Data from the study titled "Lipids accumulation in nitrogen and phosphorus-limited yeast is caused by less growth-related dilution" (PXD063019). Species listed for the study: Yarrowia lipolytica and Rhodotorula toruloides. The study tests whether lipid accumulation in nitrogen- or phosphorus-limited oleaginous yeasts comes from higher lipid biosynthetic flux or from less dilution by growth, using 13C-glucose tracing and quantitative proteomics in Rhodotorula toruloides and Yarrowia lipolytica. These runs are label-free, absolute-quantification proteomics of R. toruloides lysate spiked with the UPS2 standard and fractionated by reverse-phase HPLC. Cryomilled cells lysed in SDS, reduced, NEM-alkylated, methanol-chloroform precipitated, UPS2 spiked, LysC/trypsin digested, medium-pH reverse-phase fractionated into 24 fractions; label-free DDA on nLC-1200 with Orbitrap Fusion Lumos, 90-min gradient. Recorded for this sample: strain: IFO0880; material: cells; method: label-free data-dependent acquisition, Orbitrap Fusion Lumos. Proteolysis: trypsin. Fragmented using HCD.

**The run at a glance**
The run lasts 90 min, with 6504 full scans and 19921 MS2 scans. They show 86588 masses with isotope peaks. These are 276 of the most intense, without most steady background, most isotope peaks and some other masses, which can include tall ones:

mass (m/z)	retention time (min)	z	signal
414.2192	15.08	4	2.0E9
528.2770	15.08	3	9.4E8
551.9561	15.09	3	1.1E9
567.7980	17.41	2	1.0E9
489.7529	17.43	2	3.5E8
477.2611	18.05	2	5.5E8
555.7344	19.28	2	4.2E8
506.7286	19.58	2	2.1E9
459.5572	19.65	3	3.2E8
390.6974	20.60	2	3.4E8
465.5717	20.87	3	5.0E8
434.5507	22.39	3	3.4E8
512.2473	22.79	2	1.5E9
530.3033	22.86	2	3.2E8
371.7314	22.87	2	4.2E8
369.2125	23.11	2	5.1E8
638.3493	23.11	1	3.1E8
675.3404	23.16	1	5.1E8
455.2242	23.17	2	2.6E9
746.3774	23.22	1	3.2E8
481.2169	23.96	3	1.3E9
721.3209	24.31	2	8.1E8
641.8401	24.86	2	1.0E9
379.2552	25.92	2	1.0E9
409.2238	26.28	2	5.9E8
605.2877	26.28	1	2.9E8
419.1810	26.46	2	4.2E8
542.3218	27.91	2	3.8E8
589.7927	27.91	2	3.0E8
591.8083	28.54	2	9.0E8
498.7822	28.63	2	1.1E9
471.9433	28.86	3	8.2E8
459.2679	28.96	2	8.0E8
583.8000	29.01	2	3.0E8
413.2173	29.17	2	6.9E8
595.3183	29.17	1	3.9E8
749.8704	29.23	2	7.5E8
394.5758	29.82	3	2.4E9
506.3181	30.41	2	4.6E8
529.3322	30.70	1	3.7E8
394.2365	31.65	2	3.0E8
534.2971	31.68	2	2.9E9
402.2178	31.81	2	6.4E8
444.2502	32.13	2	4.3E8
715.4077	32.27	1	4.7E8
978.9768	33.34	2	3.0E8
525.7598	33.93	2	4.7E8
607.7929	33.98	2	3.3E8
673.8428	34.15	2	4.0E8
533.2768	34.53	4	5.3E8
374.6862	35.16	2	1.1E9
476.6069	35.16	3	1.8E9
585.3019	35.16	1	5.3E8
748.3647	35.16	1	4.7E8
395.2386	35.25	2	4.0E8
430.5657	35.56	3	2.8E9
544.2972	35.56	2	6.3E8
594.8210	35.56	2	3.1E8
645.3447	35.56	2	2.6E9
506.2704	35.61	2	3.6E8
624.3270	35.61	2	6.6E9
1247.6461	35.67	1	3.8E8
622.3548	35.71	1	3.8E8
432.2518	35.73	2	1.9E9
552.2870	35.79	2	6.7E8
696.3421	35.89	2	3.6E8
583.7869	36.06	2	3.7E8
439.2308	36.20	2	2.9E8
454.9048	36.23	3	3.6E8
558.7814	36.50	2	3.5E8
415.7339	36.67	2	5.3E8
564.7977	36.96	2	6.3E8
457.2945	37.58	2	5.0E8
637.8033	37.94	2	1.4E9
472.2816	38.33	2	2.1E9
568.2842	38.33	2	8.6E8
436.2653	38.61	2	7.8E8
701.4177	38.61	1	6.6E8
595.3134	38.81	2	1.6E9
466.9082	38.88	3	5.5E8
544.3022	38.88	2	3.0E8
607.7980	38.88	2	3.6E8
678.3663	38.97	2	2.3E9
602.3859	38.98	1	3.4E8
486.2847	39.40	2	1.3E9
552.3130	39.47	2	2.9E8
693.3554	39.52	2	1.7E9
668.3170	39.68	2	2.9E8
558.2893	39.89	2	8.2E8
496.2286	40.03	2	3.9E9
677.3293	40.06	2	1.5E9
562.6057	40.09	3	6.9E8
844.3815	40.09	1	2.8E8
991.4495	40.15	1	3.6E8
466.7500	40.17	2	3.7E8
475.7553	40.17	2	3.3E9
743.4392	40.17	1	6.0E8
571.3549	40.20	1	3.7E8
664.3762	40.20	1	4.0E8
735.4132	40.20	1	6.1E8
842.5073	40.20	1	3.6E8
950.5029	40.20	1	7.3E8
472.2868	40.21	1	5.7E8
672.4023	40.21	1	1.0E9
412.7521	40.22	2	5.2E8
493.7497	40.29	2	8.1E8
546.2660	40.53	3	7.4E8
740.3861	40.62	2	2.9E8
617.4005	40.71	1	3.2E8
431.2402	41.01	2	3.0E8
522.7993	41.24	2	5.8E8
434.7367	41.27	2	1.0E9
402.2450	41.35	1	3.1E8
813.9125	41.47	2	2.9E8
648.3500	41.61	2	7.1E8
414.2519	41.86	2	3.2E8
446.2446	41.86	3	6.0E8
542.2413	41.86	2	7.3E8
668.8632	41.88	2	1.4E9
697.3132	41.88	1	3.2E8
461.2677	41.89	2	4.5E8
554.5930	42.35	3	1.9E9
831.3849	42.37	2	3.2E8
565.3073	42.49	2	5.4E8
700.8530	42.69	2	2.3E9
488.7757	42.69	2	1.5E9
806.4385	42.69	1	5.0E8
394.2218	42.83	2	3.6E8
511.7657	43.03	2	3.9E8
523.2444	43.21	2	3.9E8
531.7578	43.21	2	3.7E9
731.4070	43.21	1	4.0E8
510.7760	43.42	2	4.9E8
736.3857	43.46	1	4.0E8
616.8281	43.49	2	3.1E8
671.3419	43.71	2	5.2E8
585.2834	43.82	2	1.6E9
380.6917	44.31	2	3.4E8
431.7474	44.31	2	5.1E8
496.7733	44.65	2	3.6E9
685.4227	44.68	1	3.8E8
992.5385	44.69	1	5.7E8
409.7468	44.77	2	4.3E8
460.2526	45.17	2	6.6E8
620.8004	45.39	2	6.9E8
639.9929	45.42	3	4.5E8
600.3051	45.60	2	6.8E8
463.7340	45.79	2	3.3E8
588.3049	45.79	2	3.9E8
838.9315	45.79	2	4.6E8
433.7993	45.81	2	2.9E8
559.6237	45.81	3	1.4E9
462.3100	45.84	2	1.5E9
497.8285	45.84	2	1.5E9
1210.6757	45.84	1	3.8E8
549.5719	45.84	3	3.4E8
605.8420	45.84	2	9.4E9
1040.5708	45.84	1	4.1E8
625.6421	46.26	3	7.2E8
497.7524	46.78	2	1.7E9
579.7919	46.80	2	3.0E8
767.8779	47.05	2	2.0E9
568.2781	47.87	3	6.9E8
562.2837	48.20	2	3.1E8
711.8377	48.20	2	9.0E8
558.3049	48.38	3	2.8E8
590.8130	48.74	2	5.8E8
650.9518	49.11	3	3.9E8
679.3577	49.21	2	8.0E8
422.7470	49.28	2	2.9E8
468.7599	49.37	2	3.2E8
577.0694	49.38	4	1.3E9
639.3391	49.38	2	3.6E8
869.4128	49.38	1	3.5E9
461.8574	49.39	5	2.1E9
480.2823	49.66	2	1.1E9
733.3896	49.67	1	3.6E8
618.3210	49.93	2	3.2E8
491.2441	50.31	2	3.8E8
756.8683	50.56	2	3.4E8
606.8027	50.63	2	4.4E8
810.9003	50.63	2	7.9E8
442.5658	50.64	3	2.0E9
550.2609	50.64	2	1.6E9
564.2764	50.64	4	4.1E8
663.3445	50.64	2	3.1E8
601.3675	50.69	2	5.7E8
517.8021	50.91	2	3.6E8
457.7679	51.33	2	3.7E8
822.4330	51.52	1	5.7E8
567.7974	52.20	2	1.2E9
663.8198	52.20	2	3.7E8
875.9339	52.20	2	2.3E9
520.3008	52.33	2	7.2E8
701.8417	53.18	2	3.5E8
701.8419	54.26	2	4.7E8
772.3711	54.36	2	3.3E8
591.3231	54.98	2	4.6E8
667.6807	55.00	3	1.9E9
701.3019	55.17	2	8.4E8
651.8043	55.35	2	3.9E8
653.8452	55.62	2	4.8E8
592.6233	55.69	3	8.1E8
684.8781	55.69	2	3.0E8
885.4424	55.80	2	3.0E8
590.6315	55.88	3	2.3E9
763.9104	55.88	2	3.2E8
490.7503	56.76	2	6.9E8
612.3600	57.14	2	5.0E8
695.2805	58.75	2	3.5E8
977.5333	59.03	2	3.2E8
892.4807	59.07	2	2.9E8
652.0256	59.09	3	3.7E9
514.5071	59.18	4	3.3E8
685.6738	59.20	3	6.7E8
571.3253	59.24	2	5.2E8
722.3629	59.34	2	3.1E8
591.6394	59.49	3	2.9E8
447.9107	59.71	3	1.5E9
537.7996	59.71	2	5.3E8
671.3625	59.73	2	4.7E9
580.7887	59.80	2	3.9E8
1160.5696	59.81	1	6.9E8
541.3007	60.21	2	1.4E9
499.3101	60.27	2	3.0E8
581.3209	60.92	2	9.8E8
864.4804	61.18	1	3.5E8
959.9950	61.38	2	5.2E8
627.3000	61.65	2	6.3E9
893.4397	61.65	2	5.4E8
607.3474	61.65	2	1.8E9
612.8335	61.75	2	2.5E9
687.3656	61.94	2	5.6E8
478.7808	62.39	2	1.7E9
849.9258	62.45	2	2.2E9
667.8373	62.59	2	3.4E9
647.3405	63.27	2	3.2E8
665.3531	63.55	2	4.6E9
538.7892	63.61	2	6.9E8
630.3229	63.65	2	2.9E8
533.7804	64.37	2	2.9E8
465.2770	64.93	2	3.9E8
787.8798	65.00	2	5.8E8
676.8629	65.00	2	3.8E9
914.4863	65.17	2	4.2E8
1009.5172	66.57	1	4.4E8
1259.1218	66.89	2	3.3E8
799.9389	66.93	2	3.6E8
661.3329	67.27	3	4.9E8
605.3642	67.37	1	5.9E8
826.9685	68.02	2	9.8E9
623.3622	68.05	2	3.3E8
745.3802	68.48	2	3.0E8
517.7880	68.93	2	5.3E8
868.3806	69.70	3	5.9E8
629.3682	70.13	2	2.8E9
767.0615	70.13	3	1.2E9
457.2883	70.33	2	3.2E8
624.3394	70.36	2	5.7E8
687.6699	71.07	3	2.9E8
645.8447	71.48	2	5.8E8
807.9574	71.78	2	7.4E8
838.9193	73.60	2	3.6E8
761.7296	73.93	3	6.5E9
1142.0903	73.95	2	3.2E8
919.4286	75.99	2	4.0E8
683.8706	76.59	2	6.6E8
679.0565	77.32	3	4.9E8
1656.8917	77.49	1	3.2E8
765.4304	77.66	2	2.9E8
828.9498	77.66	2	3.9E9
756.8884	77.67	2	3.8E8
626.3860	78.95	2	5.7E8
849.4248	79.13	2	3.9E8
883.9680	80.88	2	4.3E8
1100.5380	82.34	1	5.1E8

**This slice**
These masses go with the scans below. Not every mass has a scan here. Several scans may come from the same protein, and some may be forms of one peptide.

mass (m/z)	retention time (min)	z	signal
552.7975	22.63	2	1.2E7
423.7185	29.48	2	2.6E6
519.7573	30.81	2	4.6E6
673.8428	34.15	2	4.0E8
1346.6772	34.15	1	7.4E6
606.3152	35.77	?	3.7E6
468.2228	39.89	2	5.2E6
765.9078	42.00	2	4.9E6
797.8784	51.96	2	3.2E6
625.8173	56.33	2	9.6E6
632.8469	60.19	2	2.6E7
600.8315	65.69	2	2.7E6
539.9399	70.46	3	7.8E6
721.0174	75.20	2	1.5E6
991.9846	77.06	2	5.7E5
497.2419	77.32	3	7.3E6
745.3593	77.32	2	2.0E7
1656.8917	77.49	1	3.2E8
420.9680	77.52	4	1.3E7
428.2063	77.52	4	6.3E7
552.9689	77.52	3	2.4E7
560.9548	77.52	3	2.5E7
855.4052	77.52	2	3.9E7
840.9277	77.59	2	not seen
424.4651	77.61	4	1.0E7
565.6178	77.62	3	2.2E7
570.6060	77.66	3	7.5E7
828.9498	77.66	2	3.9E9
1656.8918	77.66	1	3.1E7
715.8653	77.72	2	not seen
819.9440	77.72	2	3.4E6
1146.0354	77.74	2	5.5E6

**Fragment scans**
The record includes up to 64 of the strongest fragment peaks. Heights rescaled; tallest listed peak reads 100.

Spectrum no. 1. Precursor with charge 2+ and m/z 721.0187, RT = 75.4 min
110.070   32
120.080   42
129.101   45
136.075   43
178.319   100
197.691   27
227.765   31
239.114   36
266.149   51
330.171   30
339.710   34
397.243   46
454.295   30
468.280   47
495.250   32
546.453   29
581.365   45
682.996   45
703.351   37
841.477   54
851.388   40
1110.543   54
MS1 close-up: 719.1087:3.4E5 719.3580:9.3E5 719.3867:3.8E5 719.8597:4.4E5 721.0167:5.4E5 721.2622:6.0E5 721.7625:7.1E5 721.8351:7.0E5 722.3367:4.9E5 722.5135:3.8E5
Explained peaks: none made
Shortlist: unknown

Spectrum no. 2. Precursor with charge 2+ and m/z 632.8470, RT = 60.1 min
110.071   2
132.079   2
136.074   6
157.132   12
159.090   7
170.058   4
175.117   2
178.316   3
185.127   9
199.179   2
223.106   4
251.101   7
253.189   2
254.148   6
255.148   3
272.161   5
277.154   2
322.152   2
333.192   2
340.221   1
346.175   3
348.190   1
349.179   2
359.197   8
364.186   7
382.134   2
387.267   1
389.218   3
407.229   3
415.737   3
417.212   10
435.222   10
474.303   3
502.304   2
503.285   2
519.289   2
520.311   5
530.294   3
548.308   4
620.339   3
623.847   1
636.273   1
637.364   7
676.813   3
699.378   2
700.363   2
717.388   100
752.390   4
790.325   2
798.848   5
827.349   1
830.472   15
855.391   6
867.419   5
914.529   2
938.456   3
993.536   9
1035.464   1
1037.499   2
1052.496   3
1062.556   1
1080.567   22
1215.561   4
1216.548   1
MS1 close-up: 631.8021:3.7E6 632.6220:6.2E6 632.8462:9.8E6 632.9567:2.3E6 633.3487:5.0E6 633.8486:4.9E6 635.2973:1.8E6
Explained peaks:
| m/z | ion |
|---|---|
| 175.117 | y1 |
| 349.179 | y3 |
| 519.289 | y5 |
| 620.339 | y6 |
| 717.388 | y7 |
| 359.197 | y7++ |
| 830.472 | y8 |
| 415.737 | y8++ |
| 993.536 | y9 |
| 1080.567 | y10 |
| 185.127 | b2 |
| 272.161 | b3 |
| 435.222 | b4 |
| 548.308 | b5 |
| 699.378 | y7-H2O |
| 700.363 | y7-NH3 |
| 407.229 | y8-NH3++ |
| 1062.556 | y10-H2O |
| 254.148 | b3-H2O |
| 417.212 | b4-H2O |
| 530.294 | b5-H2O |
| 157.132 | a2 |
| 520.311 | a5 |
| 623.847 | precursor-H2O++ |
| 223.106 | int SY-CO |
| 251.101 | int SY |
| 277.154 | int YL |
| 346.175 | int LSY-H2O |
| 364.186 | int LSY |
| 136.074 | immonium Y |
Shortlist:
1. ALSYLPTGLSSR | 99%

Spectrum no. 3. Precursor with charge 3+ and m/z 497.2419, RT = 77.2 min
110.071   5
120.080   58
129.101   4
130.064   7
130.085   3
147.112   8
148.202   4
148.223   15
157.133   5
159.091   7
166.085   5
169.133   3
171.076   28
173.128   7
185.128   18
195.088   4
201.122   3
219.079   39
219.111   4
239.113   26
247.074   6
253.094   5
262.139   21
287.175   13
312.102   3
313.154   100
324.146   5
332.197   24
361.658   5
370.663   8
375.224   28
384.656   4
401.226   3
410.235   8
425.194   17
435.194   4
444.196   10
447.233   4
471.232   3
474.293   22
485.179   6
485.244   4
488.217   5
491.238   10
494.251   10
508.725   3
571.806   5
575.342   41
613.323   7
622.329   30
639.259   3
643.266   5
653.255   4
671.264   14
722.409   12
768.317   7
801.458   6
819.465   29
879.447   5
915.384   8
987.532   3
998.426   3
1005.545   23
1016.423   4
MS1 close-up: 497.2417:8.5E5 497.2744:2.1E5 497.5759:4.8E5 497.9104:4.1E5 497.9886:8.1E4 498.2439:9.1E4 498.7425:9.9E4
Explained peaks:
| m/z | ion |
|---|---|
| 147.112 | y1 |
| 262.139 | y2 |
| 375.224 | y3 |
| 474.293 | y4 |
| 575.342 | y5 |
| 722.409 | y6 |
| 819.465 | y7 |
| 410.235 | y7++ |
| 1005.545 | y8 |
| 571.806 | y9++ |
| 622.329 | y10++ |
| 247.074 | b2 |
| 485.179 | b4 |
| 671.264 | b5 |
| 768.317 | b6 |
| 384.656 | b6++ |
| 915.384 | b7 |
| 1016.423 | b8 |
| 508.725 | b8++ |
| 129.101 | y1-H2O |
| 130.085 | y1-NH3 |
| 801.458 | y7-H2O |
| 401.226 | y7-H2O++ |
| 987.532 | y8-H2O |
| 613.323 | y10-H2O++ |
| 653.255 | b5-H2O |
| 998.426 | b8-H2O |
| 219.079 | a2 |
| 643.266 | a5 |
| 491.238 | precursor-H2O+++ |
| 173.128 | int TV-CO |
| 201.122 | int TV |
| 239.113 | int TH |
| 324.146 | int HW |
| 425.194 | int THW |
| 110.071 | immonium H |
| 120.080 | immonium F |
| 159.091 | immonium W |
Shortlist:
1. DMTHWPFTVIDK | 99%

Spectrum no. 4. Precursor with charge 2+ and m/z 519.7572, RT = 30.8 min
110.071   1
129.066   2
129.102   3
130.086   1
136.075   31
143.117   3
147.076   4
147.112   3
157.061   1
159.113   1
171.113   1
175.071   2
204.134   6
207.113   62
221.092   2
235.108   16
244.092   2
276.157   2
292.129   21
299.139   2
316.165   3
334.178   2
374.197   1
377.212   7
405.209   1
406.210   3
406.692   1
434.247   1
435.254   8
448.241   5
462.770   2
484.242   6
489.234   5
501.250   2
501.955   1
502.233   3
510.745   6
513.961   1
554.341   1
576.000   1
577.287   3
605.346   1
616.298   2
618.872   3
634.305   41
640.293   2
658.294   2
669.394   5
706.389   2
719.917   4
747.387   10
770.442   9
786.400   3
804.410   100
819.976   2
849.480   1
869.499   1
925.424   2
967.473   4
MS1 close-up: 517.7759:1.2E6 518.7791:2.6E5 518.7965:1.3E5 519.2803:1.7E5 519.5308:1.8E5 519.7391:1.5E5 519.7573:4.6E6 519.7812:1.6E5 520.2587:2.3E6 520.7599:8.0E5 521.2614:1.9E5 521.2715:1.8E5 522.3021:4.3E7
Explained peaks:
| m/z | ion |
|---|---|
| 147.112 | y1 |
| 276.157 | y2 |
| 448.241 | y4 |
| 577.287 | y5 |
| 634.305 | y6 |
| 747.387 | y7 |
| 374.197 | y7++ |
| 804.410 | y8 |
| 967.473 | y9 |
| 484.242 | y9++ |
| 235.108 | b2 |
| 292.129 | b3 |
| 405.209 | b4 |
| 129.102 | y1-H2O |
| 130.086 | y1-NH3 |
| 616.298 | y6-H2O |
| 786.400 | y8-H2O |
| 207.113 | a2 |
| 143.117 | int GL-CO |
| 171.113 | int GL |
| 221.092 | int YG |
| 334.178 | int YGL |
| 136.075 | immonium Y |
Shortlist:
1. AYGLGEATEK | 99%

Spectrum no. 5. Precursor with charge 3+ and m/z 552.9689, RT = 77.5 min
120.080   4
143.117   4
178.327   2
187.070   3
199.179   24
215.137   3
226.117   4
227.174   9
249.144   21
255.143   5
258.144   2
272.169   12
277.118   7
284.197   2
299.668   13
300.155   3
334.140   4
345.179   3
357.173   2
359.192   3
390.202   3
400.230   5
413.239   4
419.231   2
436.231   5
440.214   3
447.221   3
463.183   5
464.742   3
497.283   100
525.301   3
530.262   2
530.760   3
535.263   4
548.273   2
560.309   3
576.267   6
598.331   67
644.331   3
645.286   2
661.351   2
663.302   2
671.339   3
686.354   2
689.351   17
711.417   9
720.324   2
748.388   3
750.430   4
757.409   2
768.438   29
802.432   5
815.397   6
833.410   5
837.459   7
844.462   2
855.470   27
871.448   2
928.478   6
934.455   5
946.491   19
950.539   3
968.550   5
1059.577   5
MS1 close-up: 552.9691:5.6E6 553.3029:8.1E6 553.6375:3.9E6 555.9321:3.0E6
Explained peaks:
| m/z | ion |
|---|---|
| 272.169 | y2 |
| 400.230 | y3 |
| 497.283 | y4 |
| 249.144 | y4++ |
| 598.331 | y5 |
| 299.668 | y5++ |
| 711.417 | y6 |
| 768.438 | y7 |
| 855.470 | y8 |
| 968.550 | y9 |
| 227.174 | b2 |
| 284.197 | b3 |
| 413.239 | b4 |
| 560.309 | b5 |
| 689.351 | b6 |
| 802.432 | b7 |
| 946.491 | b9 |
| 1059.577 | b10 |
| 255.143 | y2-NH3 |
| 750.430 | y7-H2O |
| 837.459 | y8-H2O |
| 419.231 | y8-H2O++ |
| 950.539 | y9-H2O |
| 671.339 | b6-H2O |
| 871.448 | b8-H2O |
| 928.478 | b9-H2O |
| 199.179 | a2 |
| 661.351 | a6 |
| 187.070 | int GE |
| 215.137 | int IT |
| 226.117 | int PQ |
| 258.144 | int LSG |
| 277.118 | int EF |
| 300.155 | int LGE |
| 334.140 | int GEF |
| 359.192 | int SGIT |
| 390.202 | int FEL |
| 447.221 | int LGEF |
| 463.183 | int GEFE |
| 120.080 | immonium F |
Shortlist:
1. LLGEFELSGITPQPR | 99%

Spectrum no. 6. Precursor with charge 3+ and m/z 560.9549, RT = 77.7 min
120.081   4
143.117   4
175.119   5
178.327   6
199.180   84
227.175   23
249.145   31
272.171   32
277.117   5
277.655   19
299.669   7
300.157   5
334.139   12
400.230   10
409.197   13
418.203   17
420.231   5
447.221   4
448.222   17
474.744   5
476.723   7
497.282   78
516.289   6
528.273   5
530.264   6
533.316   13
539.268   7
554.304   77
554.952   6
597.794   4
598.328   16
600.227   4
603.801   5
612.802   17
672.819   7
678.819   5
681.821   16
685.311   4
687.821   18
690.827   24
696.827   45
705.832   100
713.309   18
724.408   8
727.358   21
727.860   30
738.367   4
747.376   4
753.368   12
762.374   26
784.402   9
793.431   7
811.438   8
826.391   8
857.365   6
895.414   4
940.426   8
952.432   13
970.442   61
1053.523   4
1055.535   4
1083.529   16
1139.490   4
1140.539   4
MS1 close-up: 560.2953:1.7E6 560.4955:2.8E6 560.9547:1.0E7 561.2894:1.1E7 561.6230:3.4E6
Relative to scan 5, the neutral mass is about 23.96 Da heavier. Shared peaks include scan 5's b2, y2, y3, y4, y4++, y5 and y5++. Shifted by that mass: that scan's b6 to 713.309, b7 to 826.391, b9 to 970.442, b10 to 1083.529.
Explained peaks:
| m/z | ion |
|---|---|
| 175.119 | y1 |
| 272.171 | y2 |
| 400.230 | y3 |
| 497.282 | y4 |
| 249.145 | y4++ |
| 598.328 | y5 |
| 299.669 | y5++ |
| 227.175 | b2 |
| 713.309 | b6 |
| 826.391 | b7 |
| 970.442 | b9 |
| 1083.529 | b10 |
| 690.827 | y12-NH3++ |
| 895.414 | b8-H2O |
| 952.432 | b9-H2O |
| 199.180 | a2 |
| 685.311 | a6 |
| 1055.535 | a10 |
| 554.952 | precursor-H2O+++ |
| 277.117 | int FE |
| 120.081 | immonium F |
Shortlist:
1. LLGEFELSGITPQPR plus an aluminium ion in place of three protons (+23.958 Da), site not determined | 90%

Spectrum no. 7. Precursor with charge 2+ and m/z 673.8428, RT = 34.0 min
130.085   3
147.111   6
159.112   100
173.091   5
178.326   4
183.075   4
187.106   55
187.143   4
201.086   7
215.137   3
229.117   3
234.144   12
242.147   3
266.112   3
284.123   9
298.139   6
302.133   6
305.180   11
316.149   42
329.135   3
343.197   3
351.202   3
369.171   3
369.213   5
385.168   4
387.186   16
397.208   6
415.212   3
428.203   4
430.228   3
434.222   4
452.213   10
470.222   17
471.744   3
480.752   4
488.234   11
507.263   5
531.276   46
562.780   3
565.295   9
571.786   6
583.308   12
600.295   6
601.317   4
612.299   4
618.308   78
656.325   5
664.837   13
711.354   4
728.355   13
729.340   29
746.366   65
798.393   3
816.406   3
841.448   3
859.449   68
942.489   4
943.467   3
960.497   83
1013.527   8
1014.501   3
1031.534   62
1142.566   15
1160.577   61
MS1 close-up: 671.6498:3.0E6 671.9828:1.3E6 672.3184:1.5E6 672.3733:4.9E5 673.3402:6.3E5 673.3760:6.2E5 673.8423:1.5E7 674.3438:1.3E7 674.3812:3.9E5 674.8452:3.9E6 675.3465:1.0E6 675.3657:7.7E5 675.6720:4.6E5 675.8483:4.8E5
Explained peaks:
| m/z | ion |
|---|---|
| 147.111 | y1 |
| 234.144 | y2 |
| 305.180 | y3 |
| 434.222 | y4 |
| 531.276 | y5 |
| 618.308 | y6 |
| 746.366 | y7 |
| 859.449 | y8 |
| 430.228 | y8++ |
| 960.497 | y9 |
| 480.752 | y9++ |
| 1031.534 | y10 |
| 1160.577 | y11 |
| 187.106 | b2 |
| 316.149 | b3 |
| 387.186 | b4 |
| 488.234 | b5 |
| 601.317 | b6 |
| 816.406 | b8 |
| 130.085 | y1-NH3 |
| 600.295 | y6-H2O |
| 728.355 | y7-H2O |
| 729.340 | y7-NH3 |
| 942.489 | y9-H2O |
| 943.467 | y9-NH3 |
| 471.744 | y9-H2O++ |
| 1013.527 | y10-H2O |
| 1014.501 | y10-NH3 |
| 507.263 | y10-H2O++ |
| 1142.566 | y11-H2O |
| 571.786 | y11-H2O++ |
| 298.139 | b3-H2O |
| 470.222 | b5-H2O |
| 583.308 | b6-H2O |
| 798.393 | b8-H2O |
| 159.112 | a2 |
| 664.837 | precursor-H2O++ |
| 173.091 | int AT |
| 183.075 | int EA-H2O |
| 187.143 | int TL-CO |
| 201.086 | int EA |
| 215.137 | int TL |
| 229.117 | int VE |
| 242.147 | int LQ |
| 284.123 | int EAT-H2O |
| 302.133 | int EAT |
| 343.197 | int TLQ |
| 385.168 | int SPEA |
Shortlist:
1. SVEATLQSPEASK | 99%

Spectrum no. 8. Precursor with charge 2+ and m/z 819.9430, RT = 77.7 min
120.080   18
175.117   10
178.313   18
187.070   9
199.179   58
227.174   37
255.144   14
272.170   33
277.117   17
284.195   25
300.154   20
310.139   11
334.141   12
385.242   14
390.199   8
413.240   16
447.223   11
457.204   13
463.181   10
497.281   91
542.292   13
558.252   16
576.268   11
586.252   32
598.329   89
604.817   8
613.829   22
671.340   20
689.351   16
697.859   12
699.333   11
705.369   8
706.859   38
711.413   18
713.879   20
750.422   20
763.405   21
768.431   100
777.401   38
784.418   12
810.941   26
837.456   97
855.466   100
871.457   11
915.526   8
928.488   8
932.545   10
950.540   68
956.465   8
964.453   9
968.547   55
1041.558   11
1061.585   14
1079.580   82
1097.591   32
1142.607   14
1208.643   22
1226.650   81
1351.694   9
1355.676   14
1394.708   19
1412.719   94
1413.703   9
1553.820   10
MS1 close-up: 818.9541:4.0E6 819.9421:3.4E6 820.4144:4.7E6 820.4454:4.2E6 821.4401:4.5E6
Relative to scan 5, the neutral mass is about 18.01 Da lighter. Recurring here: that scan's b3, b4, b6, y2, y4, y5, y6 and y7. Shifted by that mass: that scan's b9 to 928.488, b10 to 1041.558, y8 to 837.456, y9 to 950.540.
Explained peaks:
| m/z | ion |
|---|---|
| 175.117 | y1 |
| 272.170 | y2 |
| 497.281 | y4 |
| 598.329 | y5 |
| 711.413 | y6 |
| 768.431 | y7 |
| 837.456 | y8 |
| 950.540 | y9 |
| 1079.580 | y10 |
| 1226.650 | y11 |
| 613.829 | y11++ |
| 1355.676 | y12 |
| 1412.719 | y13 |
| 706.859 | y13++ |
| 763.405 | y14++ |
| 227.174 | b2 |
| 284.195 | b3 |
| 413.240 | b4 |
| 689.351 | b6 |
| 871.457 | b8 |
| 928.488 | b9 |
| 1041.558 | b10 |
| 1142.607 | b11 |
| 255.144 | y2-NH3 |
| 750.422 | y7-H2O |
| 932.545 | y9-H2O |
| 1061.585 | y10-H2O |
| 1208.643 | y11-H2O |
| 604.817 | y11-H2O++ |
| 1394.708 | y13-H2O |
| 697.859 | y13-H2O++ |
| 542.292 | b5-H2O |
| 671.340 | b6-H2O |
| 784.418 | b7-H2O |
| 199.179 | a2 |
| 385.242 | a4 |
| 810.941 | precursor-H2O++ |
| 187.070 | int GE |
| 277.117 | int EF |
| 300.154 | int LGE |
| 334.141 | int GEF |
| 390.199 | int FEL |
| 447.223 | int LGEF |
| 463.181 | int GEFE |
| 120.080 | immonium F |
Shortlist:
1. LLGEFELS[-18.0106]GITPQPR | 50%
2. LLGEFE[-18.0106]LSGITPQPR | 35%
3. something unlisted | 15%
Positional isomers that this scan does not fully resolve.

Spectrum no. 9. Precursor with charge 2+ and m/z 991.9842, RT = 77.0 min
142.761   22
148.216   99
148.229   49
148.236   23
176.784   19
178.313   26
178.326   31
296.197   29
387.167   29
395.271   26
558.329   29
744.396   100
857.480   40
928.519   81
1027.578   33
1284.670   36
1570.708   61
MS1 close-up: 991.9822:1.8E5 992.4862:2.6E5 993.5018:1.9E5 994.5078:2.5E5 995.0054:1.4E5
Explained peaks:
| m/z | ion |
|---|---|
| 558.329 | y5 |
| 744.396 | y7 |
| 857.480 | y8 |
| 928.519 | y9 |
| 1027.578 | y10 |
| 1284.670 | y12 |
| 387.167 | b3-H2O |
Shortlist:
1. EQFFM[+15.9949]EQVALGEQLAAR | 90%

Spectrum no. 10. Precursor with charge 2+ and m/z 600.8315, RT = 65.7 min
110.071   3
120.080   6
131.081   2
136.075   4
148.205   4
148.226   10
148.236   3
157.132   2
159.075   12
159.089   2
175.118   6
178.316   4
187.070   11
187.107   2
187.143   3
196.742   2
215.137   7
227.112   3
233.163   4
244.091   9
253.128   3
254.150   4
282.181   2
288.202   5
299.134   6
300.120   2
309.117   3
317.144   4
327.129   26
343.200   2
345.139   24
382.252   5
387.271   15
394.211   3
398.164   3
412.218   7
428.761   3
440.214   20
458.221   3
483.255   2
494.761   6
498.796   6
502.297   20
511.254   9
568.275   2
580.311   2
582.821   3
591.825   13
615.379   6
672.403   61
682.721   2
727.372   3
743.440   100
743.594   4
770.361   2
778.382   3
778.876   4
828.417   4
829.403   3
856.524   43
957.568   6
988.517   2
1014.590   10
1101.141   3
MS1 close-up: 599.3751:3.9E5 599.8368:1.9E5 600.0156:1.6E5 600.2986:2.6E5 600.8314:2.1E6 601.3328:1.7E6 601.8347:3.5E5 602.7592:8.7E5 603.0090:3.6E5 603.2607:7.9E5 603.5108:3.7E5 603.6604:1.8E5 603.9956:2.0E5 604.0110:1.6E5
Explained peaks:
| m/z | ion |
|---|---|
| 175.118 | y1 |
| 288.202 | y2 |
| 387.271 | y3 |
| 502.297 | y4 |
| 615.379 | y5 |
| 672.403 | y6 |
| 743.440 | y7 |
| 856.524 | y8 |
| 428.761 | y8++ |
| 957.568 | y9 |
| 1014.590 | y10 |
| 187.070 | b2 |
| 244.091 | b3 |
| 345.139 | b4 |
| 458.221 | b5 |
| 498.796 | y10-H2O++ |
| 327.129 | b4-H2O |
| 440.214 | b5-H2O |
| 511.254 | b6-H2O |
| 568.275 | b7-H2O |
| 159.075 | a2 |
| 317.144 | a4 |
| 591.825 | precursor-H2O++ |
| 187.143 | int TI-CO |
| 215.137 | int TI |
Shortlist:
1. DAGTIAGLDVLR | 99%

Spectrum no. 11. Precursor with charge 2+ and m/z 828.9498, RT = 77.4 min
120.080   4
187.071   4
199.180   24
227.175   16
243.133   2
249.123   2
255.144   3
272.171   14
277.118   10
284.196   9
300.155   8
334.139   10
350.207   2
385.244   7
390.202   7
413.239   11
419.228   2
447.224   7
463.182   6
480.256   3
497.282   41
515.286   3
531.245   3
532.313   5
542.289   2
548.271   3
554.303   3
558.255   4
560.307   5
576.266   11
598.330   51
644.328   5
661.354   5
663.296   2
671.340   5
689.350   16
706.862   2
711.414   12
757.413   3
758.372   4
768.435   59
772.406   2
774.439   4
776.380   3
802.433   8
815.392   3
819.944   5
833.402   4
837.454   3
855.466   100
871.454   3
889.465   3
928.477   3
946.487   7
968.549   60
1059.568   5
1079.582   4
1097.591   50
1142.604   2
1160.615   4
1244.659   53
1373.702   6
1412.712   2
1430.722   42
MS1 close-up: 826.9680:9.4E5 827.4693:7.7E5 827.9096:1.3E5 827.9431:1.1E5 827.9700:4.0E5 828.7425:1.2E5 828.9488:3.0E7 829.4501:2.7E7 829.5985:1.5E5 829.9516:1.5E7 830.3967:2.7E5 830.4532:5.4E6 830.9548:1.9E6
Same neutral mass as scan 5, in a different charge state and at about the same time. Recurring here: scan 5's b10, y2, y4, y5, y6, y7, y8 and y9.
Explained peaks:
| m/z | ion |
|---|---|
| 272.171 | y2 |
| 497.282 | y4 |
| 598.330 | y5 |
| 711.414 | y6 |
| 768.435 | y7 |
| 855.466 | y8 |
| 968.549 | y9 |
| 1097.591 | y10 |
| 1244.659 | y11 |
| 1373.702 | y12 |
| 1430.722 | y13 |
| 772.406 | y14++ |
| 227.175 | b2 |
| 284.196 | b3 |
| 413.239 | b4 |
| 560.307 | b5 |
| 689.350 | b6 |
| 802.433 | b7 |
| 889.465 | b8 |
| 946.487 | b9 |
| 1059.568 | b10 |
| 1160.615 | b11 |
| 255.144 | y2-NH3 |
| 480.256 | y4-NH3 |
| 837.454 | y8-H2O |
| 419.228 | y8-H2O++ |
| 1079.582 | y10-H2O |
| 1412.712 | y13-H2O |
| 706.862 | y13-H2O++ |
| 671.340 | b6-H2O |
| 871.454 | b8-H2O |
| 928.477 | b9-H2O |
| 1142.604 | b11-H2O |
| 199.180 | a2 |
| 385.244 | a4 |
| 532.313 | a5 |
| 661.354 | a6 |
| 774.439 | a7 |
| 819.944 | precursor-H2O++ |
| 187.071 | int GE |
| 243.133 | int EL |
| 249.123 | int EF-CO |
| 277.118 | int EF |
| 300.155 | int LGE |
| 334.139 | int GEF |
| 390.202 | int FEL |
| 447.224 | int LGEF |
| 463.182 | int GEFE |
| 120.080 | immonium F |
Shortlist:
1. LLGEFELSGITPQPR | 99%

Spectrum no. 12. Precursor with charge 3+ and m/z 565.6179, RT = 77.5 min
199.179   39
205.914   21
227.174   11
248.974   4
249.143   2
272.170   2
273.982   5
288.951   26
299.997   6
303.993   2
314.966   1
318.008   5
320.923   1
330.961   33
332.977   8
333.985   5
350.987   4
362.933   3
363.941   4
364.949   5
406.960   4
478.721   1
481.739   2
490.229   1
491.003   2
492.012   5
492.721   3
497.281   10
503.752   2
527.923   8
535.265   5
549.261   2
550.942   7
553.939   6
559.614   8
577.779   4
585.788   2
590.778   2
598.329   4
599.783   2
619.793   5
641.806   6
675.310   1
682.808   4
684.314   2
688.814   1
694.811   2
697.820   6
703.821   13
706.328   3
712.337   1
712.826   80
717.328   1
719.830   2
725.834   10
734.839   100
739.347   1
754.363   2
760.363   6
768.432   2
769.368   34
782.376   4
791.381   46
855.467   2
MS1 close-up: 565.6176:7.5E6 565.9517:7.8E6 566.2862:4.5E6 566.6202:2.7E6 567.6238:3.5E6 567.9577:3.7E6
Relative to scan 11, this peptide measures about 37.95 Da heavier. Shared peaks include that scan's b2, y2, y4, y5, y7 and y8. Moved by the same mass, divided by the ion's charge: that scan's y14++ to 791.381.
Explained peaks:
| m/z | ion |
|---|---|
| 272.170 | y2 |
| 497.281 | y4 |
| 249.143 | y4++ |
| 598.329 | y5 |
| 768.432 | y7 |
| 855.467 | y8 |
| 641.806 | y11++ |
| 706.328 | y12++ |
| 734.839 | y13++ |
| 490.229 | y13+++ |
| 791.381 | y14++ |
| 527.923 | y14+++ |
| 227.174 | b2 |
| 697.820 | y12-NH3++ |
| 725.834 | y13-H2O++ |
| 782.376 | y14-H2O++ |
| 199.179 | a2 |
| 559.614 | precursor-H2O+++ |
Shortlist:
1. LLGEFELSGITPQPR, carrying a calcium ion in place of two protons (+37.947 Da) at an undetermined site | 90%

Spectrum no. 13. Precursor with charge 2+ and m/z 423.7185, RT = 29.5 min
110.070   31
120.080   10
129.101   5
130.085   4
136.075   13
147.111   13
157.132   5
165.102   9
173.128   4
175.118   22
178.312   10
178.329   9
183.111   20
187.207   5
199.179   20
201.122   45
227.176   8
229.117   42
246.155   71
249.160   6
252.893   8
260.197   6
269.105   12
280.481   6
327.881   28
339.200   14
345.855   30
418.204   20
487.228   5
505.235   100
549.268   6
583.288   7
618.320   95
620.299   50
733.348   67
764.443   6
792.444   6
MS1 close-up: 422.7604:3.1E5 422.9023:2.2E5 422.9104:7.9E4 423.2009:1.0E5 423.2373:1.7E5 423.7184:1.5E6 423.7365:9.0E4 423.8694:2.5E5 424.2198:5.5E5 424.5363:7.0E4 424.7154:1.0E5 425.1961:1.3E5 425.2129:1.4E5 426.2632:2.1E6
Explained peaks:
| m/z | ion |
|---|---|
| 175.118 | y1 |
| 246.155 | y2 |
| 418.204 | y4 |
| 505.235 | y5 |
| 618.320 | y6 |
| 733.348 | y7 |
| 229.117 | b2 |
| 487.228 | y5-H2O |
| 201.122 | a2 |
Shortlist:
1. LDISGDAR | 99%

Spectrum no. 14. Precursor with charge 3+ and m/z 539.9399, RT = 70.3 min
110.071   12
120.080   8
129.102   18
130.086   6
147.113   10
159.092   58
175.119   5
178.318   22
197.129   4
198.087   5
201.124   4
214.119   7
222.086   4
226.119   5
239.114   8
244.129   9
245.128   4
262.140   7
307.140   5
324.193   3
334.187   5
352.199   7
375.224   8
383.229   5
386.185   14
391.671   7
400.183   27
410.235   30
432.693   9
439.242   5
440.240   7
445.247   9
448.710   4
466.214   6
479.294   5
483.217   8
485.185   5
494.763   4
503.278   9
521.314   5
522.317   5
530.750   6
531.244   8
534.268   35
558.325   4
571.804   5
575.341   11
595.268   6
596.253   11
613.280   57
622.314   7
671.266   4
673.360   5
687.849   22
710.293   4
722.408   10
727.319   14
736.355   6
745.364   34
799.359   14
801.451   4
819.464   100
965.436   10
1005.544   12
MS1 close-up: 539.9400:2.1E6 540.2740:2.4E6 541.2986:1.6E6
Compared with scan 3, this peptide measures about 128.09 Da heavier. The peaks in common include that scan's y2, y3, y5, y6, y7, y7++, y8 and y9++. Shifted by that mass, divided by the ion's charge: that scan's b4 to 613.280 (b5 here), b5 to 799.359 (b6 here), b6++ to 448.710 (b7++ here).
Explained peaks:
| m/z | ion |
|---|---|
| 147.113 | y1 |
| 262.140 | y2 |
| 375.224 | y3 |
| 575.341 | y5 |
| 722.408 | y6 |
| 819.464 | y7 |
| 410.235 | y7++ |
| 1005.544 | y8 |
| 503.278 | y8++ |
| 571.804 | y9++ |
| 687.849 | y11++ |
| 745.364 | y12++ |
| 244.129 | b2 |
| 613.280 | b5 |
| 307.140 | b5++ |
| 799.359 | b6 |
| 400.183 | b6++ |
| 448.710 | b7++ |
| 736.355 | b12++ |
| 129.102 | y1-H2O |
| 130.086 | y1-NH3 |
| 801.451 | y7-H2O |
| 494.763 | y8-NH3++ |
| 226.119 | b2-H2O |
| 595.268 | b5-H2O |
| 596.253 | b5-NH3 |
| 391.671 | b6-NH3++ |
| 534.268 | precursor-NH3+++ |
| 201.124 | int TV |
| 239.114 | int TH |
| 245.128 | int PF |
| 445.247 | int PFTV |
| 485.185 | int DMTH |
| 673.360 | int PFTVID |
| 110.071 | immonium H |
| 120.080 | immonium F |
| 159.092 | immonium W |
Shortlist:
1. KDMTHWPFTVIDK | 99%

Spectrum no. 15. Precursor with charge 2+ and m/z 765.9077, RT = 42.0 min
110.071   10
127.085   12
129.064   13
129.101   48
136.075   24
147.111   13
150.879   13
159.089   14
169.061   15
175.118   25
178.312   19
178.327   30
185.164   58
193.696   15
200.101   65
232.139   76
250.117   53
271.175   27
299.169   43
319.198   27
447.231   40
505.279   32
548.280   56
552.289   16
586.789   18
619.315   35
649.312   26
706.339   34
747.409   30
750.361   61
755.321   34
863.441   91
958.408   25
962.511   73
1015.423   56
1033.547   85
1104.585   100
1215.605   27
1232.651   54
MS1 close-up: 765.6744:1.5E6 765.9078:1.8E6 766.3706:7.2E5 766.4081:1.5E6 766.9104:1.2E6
Explained peaks:
| m/z | ion |
|---|---|
| 147.111 | y1 |
| 649.312 | y6 |
| 750.361 | y7 |
| 863.441 | y8 |
| 962.511 | y9 |
| 1033.547 | y10 |
| 1104.585 | y11 |
| 1232.651 | y12 |
| 129.064 | b2 |
| 200.101 | b3 |
| 299.169 | b4 |
| 129.101 | y1-H2O |
| 1215.605 | y12-NH3 |
| 271.175 | a4 |
Shortlist:
1. GAAVQAAVLTGQTSEK | 99%

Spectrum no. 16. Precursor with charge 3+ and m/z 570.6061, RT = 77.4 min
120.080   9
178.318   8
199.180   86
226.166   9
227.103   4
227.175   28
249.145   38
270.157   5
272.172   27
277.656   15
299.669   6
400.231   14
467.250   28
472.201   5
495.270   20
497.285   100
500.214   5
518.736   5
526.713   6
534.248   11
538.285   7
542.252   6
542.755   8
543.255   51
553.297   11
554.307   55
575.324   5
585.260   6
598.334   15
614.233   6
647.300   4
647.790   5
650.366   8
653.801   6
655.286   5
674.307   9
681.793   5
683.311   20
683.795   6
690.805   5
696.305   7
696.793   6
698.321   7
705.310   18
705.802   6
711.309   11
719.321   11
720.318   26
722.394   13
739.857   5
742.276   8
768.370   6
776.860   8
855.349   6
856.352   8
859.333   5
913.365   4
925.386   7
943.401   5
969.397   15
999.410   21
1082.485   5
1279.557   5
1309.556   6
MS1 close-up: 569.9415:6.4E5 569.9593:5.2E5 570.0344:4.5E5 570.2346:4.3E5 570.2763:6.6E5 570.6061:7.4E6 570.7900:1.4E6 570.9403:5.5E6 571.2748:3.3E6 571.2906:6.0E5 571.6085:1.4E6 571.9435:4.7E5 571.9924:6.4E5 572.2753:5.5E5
Against scan 11, the neutral mass is about 52.91 Da heavier. The peaks in common include scan 11's b2, y2, y4 and y5. Shifted by that mass: scan 11's b6 to 742.276, b7 to 855.349, b9 to 999.410.
Explained peaks:
| m/z | ion |
|---|---|
| 272.172 | y2 |
| 400.231 | y3 |
| 497.285 | y4 |
| 249.145 | y4++ |
| 598.334 | y5 |
| 299.669 | y5++ |
| 227.175 | b2 |
| 742.276 | b6 |
| 855.349 | b7 |
| 999.410 | b9 |
| 705.310 | y12-NH3++ |
| 199.180 | a2 |
| 120.080 | immonium F |
Shortlist:
1. LLGEFELSGITPQPR plus an iron(III) ion in place of three protons (+52.911 Da), site not determined | 90%

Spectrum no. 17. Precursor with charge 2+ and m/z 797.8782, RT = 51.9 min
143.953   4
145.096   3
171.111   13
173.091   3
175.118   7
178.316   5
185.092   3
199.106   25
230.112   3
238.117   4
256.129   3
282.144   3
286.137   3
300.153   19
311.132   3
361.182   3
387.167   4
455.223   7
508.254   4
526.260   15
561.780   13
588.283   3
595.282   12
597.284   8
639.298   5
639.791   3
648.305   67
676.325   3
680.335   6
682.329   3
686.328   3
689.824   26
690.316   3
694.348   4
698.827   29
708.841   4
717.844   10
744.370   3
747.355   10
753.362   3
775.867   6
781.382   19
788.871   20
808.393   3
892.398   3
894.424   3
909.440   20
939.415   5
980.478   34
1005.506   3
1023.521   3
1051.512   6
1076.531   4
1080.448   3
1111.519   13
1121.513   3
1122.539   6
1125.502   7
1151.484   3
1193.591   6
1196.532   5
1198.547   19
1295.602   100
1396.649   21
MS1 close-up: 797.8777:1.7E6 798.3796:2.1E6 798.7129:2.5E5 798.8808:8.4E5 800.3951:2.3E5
Explained peaks:
| m/z | ion |
|---|---|
| 175.118 | y1 |
| 361.182 | y3 |
| 508.254 | y4 |
| 595.282 | y5 |
| 694.348 | y6 |
| 781.382 | y7 |
| 909.440 | y8 |
| 455.223 | y8++ |
| 980.478 | y9 |
| 1111.519 | y10 |
| 1198.547 | y11 |
| 1295.602 | y12 |
| 648.305 | y12++ |
| 1396.649 | y13 |
| 698.827 | y13++ |
| 747.355 | y14++ |
| 199.106 | b2 |
| 300.153 | b3 |
| 639.298 | y12-H2O++ |
| 639.791 | y12-NH3++ |
| 689.824 | y13-H2O++ |
| 690.316 | y13-NH3++ |
| 282.144 | b3-H2O |
| 171.111 | a2 |
| 788.871 | precursor-H2O++ |
| 185.092 | int PS |
| 286.137 | int TPS |
| 387.167 | int PSMA |
Shortlist:
1. TPTPSMAQSVSFADR | 99%

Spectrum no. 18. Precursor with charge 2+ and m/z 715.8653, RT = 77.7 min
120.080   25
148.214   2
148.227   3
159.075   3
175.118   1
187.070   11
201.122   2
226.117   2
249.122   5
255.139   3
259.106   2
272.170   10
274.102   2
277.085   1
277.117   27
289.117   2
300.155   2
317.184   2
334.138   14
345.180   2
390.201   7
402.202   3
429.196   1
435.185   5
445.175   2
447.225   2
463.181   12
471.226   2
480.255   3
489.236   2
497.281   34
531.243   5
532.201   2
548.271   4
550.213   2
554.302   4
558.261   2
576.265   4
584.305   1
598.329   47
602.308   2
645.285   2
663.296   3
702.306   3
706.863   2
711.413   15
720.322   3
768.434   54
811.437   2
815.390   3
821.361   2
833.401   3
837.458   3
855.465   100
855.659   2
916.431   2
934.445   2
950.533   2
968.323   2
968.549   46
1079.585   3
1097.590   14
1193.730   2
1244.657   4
Against scan 5, the neutral mass is about 226.17 Da lighter. Shared peaks include that scan's y2, y4, y5, y6, y7, y8 and y9. Shifted by that mass: scan 5's b4 to 187.070 (b2 here), b5 to 334.138 (b3 here), b6 to 463.181 (b4 here), b7 to 576.265 (b5 here), b9 to 720.322 (b7 here).
Explained peaks:
| m/z | ion |
|---|---|
| 175.118 | y1 |
| 272.170 | y2 |
| 497.281 | y4 |
| 598.329 | y5 |
| 711.413 | y6 |
| 768.434 | y7 |
| 855.465 | y8 |
| 968.549 | y9 |
| 1097.590 | y10 |
| 1244.657 | y11 |
| 187.070 | b2 |
| 334.138 | b3 |
| 463.181 | b4 |
| 576.265 | b5 |
| 663.296 | b6 |
| 720.322 | b7 |
| 833.401 | b8 |
| 934.445 | b9 |
| 480.255 | y4-NH3 |
| 837.458 | y8-H2O |
| 950.533 | y9-H2O |
| 1079.585 | y10-H2O |
| 445.175 | b4-H2O |
| 645.285 | b6-H2O |
| 702.306 | b7-H2O |
| 815.390 | b8-H2O |
| 916.431 | b9-H2O |
| 159.075 | a2 |
| 435.185 | a4 |
| 548.271 | a5 |
| 706.863 | precursor-H2O++ |
| 201.122 | int LS |
| 226.117 | int PQ |
| 249.122 | int EF-CO |
| 259.106 | int EF-H2O |
| 277.117 | int EF |
| 390.201 | int FEL |
| 120.080 | immonium F |
Shortlist:
1. GEFELSGITPQPR | 99%

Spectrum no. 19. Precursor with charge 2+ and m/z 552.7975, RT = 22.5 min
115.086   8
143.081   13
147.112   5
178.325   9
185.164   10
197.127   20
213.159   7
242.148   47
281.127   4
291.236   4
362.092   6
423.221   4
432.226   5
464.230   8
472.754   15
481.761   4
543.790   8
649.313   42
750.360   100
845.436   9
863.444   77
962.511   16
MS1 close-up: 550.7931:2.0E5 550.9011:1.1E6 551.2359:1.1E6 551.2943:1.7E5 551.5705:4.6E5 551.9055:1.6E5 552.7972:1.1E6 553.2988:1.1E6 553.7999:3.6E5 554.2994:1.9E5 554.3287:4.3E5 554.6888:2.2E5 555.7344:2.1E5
Against scan 15, the neutral mass is about 426.22 Da lighter. The peaks in common include that scan's y1, y6, y7, y8 and y9.
Explained peaks:
| m/z | ion |
|---|---|
| 147.112 | y1 |
| 464.230 | y4 |
| 649.313 | y6 |
| 750.360 | y7 |
| 863.444 | y8 |
| 432.226 | y8++ |
| 962.511 | y9 |
| 481.761 | y9++ |
| 143.081 | b2 |
| 242.148 | b3 |
| 845.436 | y8-H2O |
| 423.221 | y8-H2O++ |
| 472.754 | y9-H2O++ |
| 115.086 | a2 |
| 543.790 | precursor-H2O++ |
| 185.164 | int VL-CO |
| 213.159 | int VL |
Shortlist:
1. AAVLTGQTSEK | 99%

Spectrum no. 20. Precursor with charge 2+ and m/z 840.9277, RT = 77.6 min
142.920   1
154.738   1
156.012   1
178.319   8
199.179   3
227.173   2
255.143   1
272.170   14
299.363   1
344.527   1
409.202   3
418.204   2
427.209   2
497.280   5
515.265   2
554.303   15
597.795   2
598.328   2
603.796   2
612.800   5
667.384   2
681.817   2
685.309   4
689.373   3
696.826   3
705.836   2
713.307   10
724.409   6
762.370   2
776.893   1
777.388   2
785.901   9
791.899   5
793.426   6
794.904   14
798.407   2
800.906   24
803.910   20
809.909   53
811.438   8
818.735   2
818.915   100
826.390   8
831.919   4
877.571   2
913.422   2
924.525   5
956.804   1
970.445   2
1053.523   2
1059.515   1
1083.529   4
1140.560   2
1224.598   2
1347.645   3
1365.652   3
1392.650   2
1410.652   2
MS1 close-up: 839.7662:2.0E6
Same neutral mass as scan 6, at another charge and at about the same time. Shared peaks include scan 6's b2, b6, b7, b9, b10, y2, y4 and y5.
Explained peaks:
| m/z | ion |
|---|---|
| 272.170 | y2 |
| 497.280 | y4 |
| 598.328 | y5 |
| 227.173 | b2 |
| 713.307 | b6 |
| 826.390 | b7 |
| 913.422 | b8 |
| 970.445 | b9 |
| 1083.529 | b10 |
| 255.143 | y2-NH3 |
| 1392.650 | b13-NH3 |
| 199.179 | a2 |
| 685.309 | a6 |
| 831.919 | precursor-H2O++ |
Shortlist:
1. LLGEFELSGITPQPR with an aluminium ion in place of three protons (+23.958 Da); the site is not settled | 90%

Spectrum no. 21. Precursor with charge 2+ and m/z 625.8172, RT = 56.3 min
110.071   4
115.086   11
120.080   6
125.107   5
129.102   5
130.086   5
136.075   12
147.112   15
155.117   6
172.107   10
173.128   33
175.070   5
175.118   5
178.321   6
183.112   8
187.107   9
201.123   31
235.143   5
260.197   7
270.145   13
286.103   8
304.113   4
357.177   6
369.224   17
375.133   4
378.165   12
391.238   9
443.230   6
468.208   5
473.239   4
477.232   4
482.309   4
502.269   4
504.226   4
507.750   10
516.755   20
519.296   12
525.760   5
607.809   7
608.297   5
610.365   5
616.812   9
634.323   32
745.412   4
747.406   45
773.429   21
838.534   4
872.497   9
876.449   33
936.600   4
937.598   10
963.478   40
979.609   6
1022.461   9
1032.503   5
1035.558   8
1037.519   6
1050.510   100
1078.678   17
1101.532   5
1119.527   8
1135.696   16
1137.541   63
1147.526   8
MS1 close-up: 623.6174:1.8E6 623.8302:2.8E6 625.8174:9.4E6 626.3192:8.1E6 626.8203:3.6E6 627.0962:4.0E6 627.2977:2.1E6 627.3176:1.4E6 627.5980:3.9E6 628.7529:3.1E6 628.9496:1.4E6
Explained peaks:
| m/z | ion |
|---|---|
| 147.112 | y1 |
| 260.197 | y2 |
| 391.238 | y3 |
| 519.296 | y4 |
| 634.323 | y5 |
| 747.406 | y6 |
| 876.449 | y7 |
| 963.478 | y8 |
| 1050.510 | y9 |
| 525.760 | y9++ |
| 1137.541 | y10 |
| 201.123 | b2 |
| 504.226 | b5 |
| 129.102 | y1-H2O |
| 130.086 | y1-NH3 |
| 502.269 | y4-NH3 |
| 473.239 | y8-H2O++ |
| 1032.503 | y9-H2O |
| 516.755 | y9-H2O++ |
| 1119.527 | y10-H2O |
| 183.112 | b2-H2O |
| 270.145 | b3-H2O |
| 357.177 | b4-H2O |
| 173.128 | a2 |
| 616.812 | precursor-H2O++ |
| 175.070 | int SS |
| 286.103 | int SSE-H2O |
| 304.113 | int SSE |
| 375.133 | int DQM |
Shortlist:
1. LSSSEIDQMIK | 99%

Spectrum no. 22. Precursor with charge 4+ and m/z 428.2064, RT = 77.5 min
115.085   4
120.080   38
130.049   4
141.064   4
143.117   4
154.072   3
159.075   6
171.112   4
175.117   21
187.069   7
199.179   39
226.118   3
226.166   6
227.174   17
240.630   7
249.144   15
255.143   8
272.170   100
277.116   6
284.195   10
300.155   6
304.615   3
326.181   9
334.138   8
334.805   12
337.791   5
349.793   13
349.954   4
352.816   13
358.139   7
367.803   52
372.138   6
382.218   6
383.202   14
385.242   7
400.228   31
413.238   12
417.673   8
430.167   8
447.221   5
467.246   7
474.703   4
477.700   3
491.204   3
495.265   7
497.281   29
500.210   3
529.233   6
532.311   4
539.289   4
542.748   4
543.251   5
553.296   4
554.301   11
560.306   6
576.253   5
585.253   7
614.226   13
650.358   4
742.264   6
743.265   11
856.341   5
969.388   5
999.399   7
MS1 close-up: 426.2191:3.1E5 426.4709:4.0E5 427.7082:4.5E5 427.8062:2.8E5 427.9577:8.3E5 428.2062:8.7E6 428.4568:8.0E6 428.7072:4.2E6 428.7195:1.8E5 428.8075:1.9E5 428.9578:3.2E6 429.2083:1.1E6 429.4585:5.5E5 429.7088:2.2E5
The same neutral mass as scan 16, in a different charge state and at about the same time. A modification may sit on another residue here, which would move the fragments between the two sites. Shared peaks include that scan's b2, b6, b9, y2, y3, y4 and y4++.
Explained peaks:
| m/z | ion |
|---|---|
| 175.117 | y1 |
| 272.170 | y2 |
| 400.228 | y3 |
| 497.281 | y4 |
| 249.144 | y4++ |
| 227.174 | b2 |
| 284.195 | b3 |
| 413.238 | b4 |
| 560.306 | b5 |
| 742.264 | b6 |
| 999.399 | b9 |
| 255.143 | y2-NH3 |
| 382.218 | y3-H2O |
| 383.202 | y3-NH3 |
| 240.630 | y4-NH3++ |
| 199.179 | a2 |
| 385.242 | a4 |
| 532.311 | a5 |
| 143.117 | int LG-CO |
| 159.075 | int GE-CO |
| 171.112 | int LG |
| 187.069 | int GE |
| 226.118 | int PQ |
| 277.116 | int EF |
| 300.155 | int LGE |
| 334.138 | int GEF |
| 447.221 | int LGEF |
| 120.080 | immonium F |
Shortlist:
1. LLGEFELSGITPQPR, carrying an iron(III) ion in place of three protons (+52.911 Da) at an undetermined site | 90%

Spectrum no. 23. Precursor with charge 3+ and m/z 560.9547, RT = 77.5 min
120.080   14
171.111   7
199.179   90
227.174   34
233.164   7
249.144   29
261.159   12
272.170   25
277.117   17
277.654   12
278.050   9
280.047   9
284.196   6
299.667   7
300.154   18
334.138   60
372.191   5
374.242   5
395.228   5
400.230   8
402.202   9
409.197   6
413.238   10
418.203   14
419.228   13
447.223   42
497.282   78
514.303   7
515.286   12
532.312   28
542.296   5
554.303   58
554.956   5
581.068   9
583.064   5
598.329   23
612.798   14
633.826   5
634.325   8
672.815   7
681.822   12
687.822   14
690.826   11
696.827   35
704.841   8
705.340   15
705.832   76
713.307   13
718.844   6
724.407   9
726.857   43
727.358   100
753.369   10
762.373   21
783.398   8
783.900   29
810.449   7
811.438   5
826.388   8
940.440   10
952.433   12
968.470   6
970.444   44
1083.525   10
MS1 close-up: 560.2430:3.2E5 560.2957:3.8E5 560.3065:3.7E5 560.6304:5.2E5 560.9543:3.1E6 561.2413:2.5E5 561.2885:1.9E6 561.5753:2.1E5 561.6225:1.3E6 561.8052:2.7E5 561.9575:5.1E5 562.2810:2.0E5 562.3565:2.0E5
Same precursor as scan 6 and at about the same time. A modification may sit on another residue here, which would move the fragments between the two sites. Shared peaks include that scan's b9, b10, y2, y3, y4, y4++, y5 and y5++.
Explained peaks:
| m/z | ion |
|---|---|
| 272.170 | y2 |
| 400.230 | y3 |
| 497.282 | y4 |
| 249.144 | y4++ |
| 598.329 | y5 |
| 299.667 | y5++ |
| 227.174 | b2 |
| 284.196 | b3 |
| 413.238 | b4 |
| 713.307 | b6 |
| 826.388 | b7 |
| 970.444 | b9 |
| 1083.525 | b10 |
| 419.228 | y8-H2O++ |
| 690.826 | y12-NH3++ |
| 718.844 | y13-H2O++ |
| 395.228 | b4-H2O |
| 542.296 | b5-H2O |
| 952.433 | b9-H2O |
| 199.179 | a2 |
| 554.956 | precursor-H2O+++ |
| 300.154 | int LGE |
| 334.138 | int GEF |
| 447.223 | int LGEF |
| 120.080 | immonium F |
Shortlist:
1. LLGEFELSGITPQPR with an aluminium ion in place of three protons (+23.958 Da) (unlocalised) | 90%

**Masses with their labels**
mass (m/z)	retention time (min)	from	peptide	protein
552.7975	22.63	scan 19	AAVLTGQTSEK	non-chaperonin molecular chaperone ATPase (A0A0K3CKS4)
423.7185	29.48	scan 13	LDISGDAR	non-chaperonin molecular chaperone ATPase (A0A0K3CKS4)
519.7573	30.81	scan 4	AYGLGEATEK	non-chaperonin molecular chaperone ATPase (A0A0K3CKS4)
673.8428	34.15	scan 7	SVEATLQSPEASK	non-chaperonin molecular chaperone ATPase (A0A0K3CKS4)
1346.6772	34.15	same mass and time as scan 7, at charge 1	SVEATLQSPEASK	non-chaperonin molecular chaperone ATPase (A0A0K3CKS4)
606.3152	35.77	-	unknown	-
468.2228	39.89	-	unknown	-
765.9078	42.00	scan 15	GAAVQAAVLTGQTSEK	non-chaperonin molecular chaperone ATPase (A0A0K3CKS4)
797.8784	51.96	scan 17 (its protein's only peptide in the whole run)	TPTPSMAQSVSFADR	RHTO0S10e05512g1_1 (A0A061B5D2) (rests on one peptide)
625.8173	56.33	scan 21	LSSSEIDQMIK	non-chaperonin molecular chaperone ATPase (A0A0K3CKS4)
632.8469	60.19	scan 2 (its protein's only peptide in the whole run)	ALSYLPTGLSSR	Uncharacterized conserved protein (DUF2305)-domain containing protein (A0A2T0ABD0) (rests on one peptide)
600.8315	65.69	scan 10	DAGTIAGLDVLR	non-chaperonin molecular chaperone ATPase (A0A0K3CKS4)
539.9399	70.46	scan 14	KDMTHWPFTVIDK	non-chaperonin molecular chaperone ATPase (A0A0K3CKS4)
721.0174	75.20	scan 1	unknown	-
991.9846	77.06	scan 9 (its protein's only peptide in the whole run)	EQFFM[+15.9949]EQVALGEQLAAR	RHTO0S09e03114g1_1 (A0A061BBQ2) (rests on one peptide)
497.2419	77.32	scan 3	DMTHWPFTVIDK	non-chaperonin molecular chaperone ATPase (A0A0K3CKS4)
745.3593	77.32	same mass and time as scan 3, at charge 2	DMTHWPFTVIDK	non-chaperonin molecular chaperone ATPase (A0A0K3CKS4)
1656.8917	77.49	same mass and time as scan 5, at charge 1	LLGEFELSGITPQPR	non-chaperonin molecular chaperone ATPase (A0A0K3CKS4)
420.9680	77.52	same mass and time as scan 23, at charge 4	LLGEFELSGITPQPR + an aluminium ion in place of three protons (+23.958 Da) (site open)	non-chaperonin molecular chaperone ATPase (A0A0K3CKS4)
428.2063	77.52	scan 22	LLGEFELSGITPQPR, carrying an iron(III) ion in place of three protons (+52.911 Da) at an undetermined site	non-chaperonin molecular chaperone ATPase (A0A0K3CKS4)
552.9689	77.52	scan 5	LLGEFELSGITPQPR	non-chaperonin molecular chaperone ATPase (A0A0K3CKS4)
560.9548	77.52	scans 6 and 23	LLGEFELSGITPQPR and an aluminium ion in place of three protons (+23.958 Da), position not fixed by the fragments	non-chaperonin molecular chaperone ATPase (A0A0K3CKS4)
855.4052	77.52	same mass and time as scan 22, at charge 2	LLGEFELSGITPQPR + an iron(III) ion in place of three protons (+52.911 Da) (site open)	non-chaperonin molecular chaperone ATPase (A0A0K3CKS4)
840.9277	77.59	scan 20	LLGEFELSGITPQPR, carrying an aluminium ion in place of three protons (+23.958 Da) at an undetermined site	non-chaperonin molecular chaperone ATPase (A0A0K3CKS4)
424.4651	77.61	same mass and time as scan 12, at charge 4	LLGEFELSGITPQPR, carrying a calcium ion in place of two protons (+37.947 Da) at an undetermined site	non-chaperonin molecular chaperone ATPase (A0A0K3CKS4)
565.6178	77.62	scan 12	LLGEFELSGITPQPR plus a calcium ion in place of two protons (+37.947 Da), site not determined	non-chaperonin molecular chaperone ATPase (A0A0K3CKS4)
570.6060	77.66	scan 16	LLGEFELSGITPQPR + an iron(III) ion in place of three protons (+52.911 Da) (site open)	non-chaperonin molecular chaperone ATPase (A0A0K3CKS4)
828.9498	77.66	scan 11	LLGEFELSGITPQPR	non-chaperonin molecular chaperone ATPase (A0A0K3CKS4)
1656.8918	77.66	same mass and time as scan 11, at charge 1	LLGEFELSGITPQPR	non-chaperonin molecular chaperone ATPase (A0A0K3CKS4)
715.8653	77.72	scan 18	GEFELSGITPQPR	non-chaperonin molecular chaperone ATPase (A0A0K3CKS4)
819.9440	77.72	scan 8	LLGEFELS[-18.0106]GITPQPR (site uncertain)	non-chaperonin molecular chaperone ATPase (A0A0K3CKS4)
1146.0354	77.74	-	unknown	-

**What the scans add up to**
- Scans 3, 4, 5, 6, 7, 8, 10, 11, 12, 13, 14, 15, 16, 18, 19, 20, 21, 22 and 23: 11 peptides of non-chaperonin molecular chaperone ATPase (FGENESH: predicted gene_9.267, A0A0K3CKS4). These scans cover residues 102-114, 177-188, 199-208, 271-278, 392-407, 475-489, 530-540 and 568-580 of its 629 residues.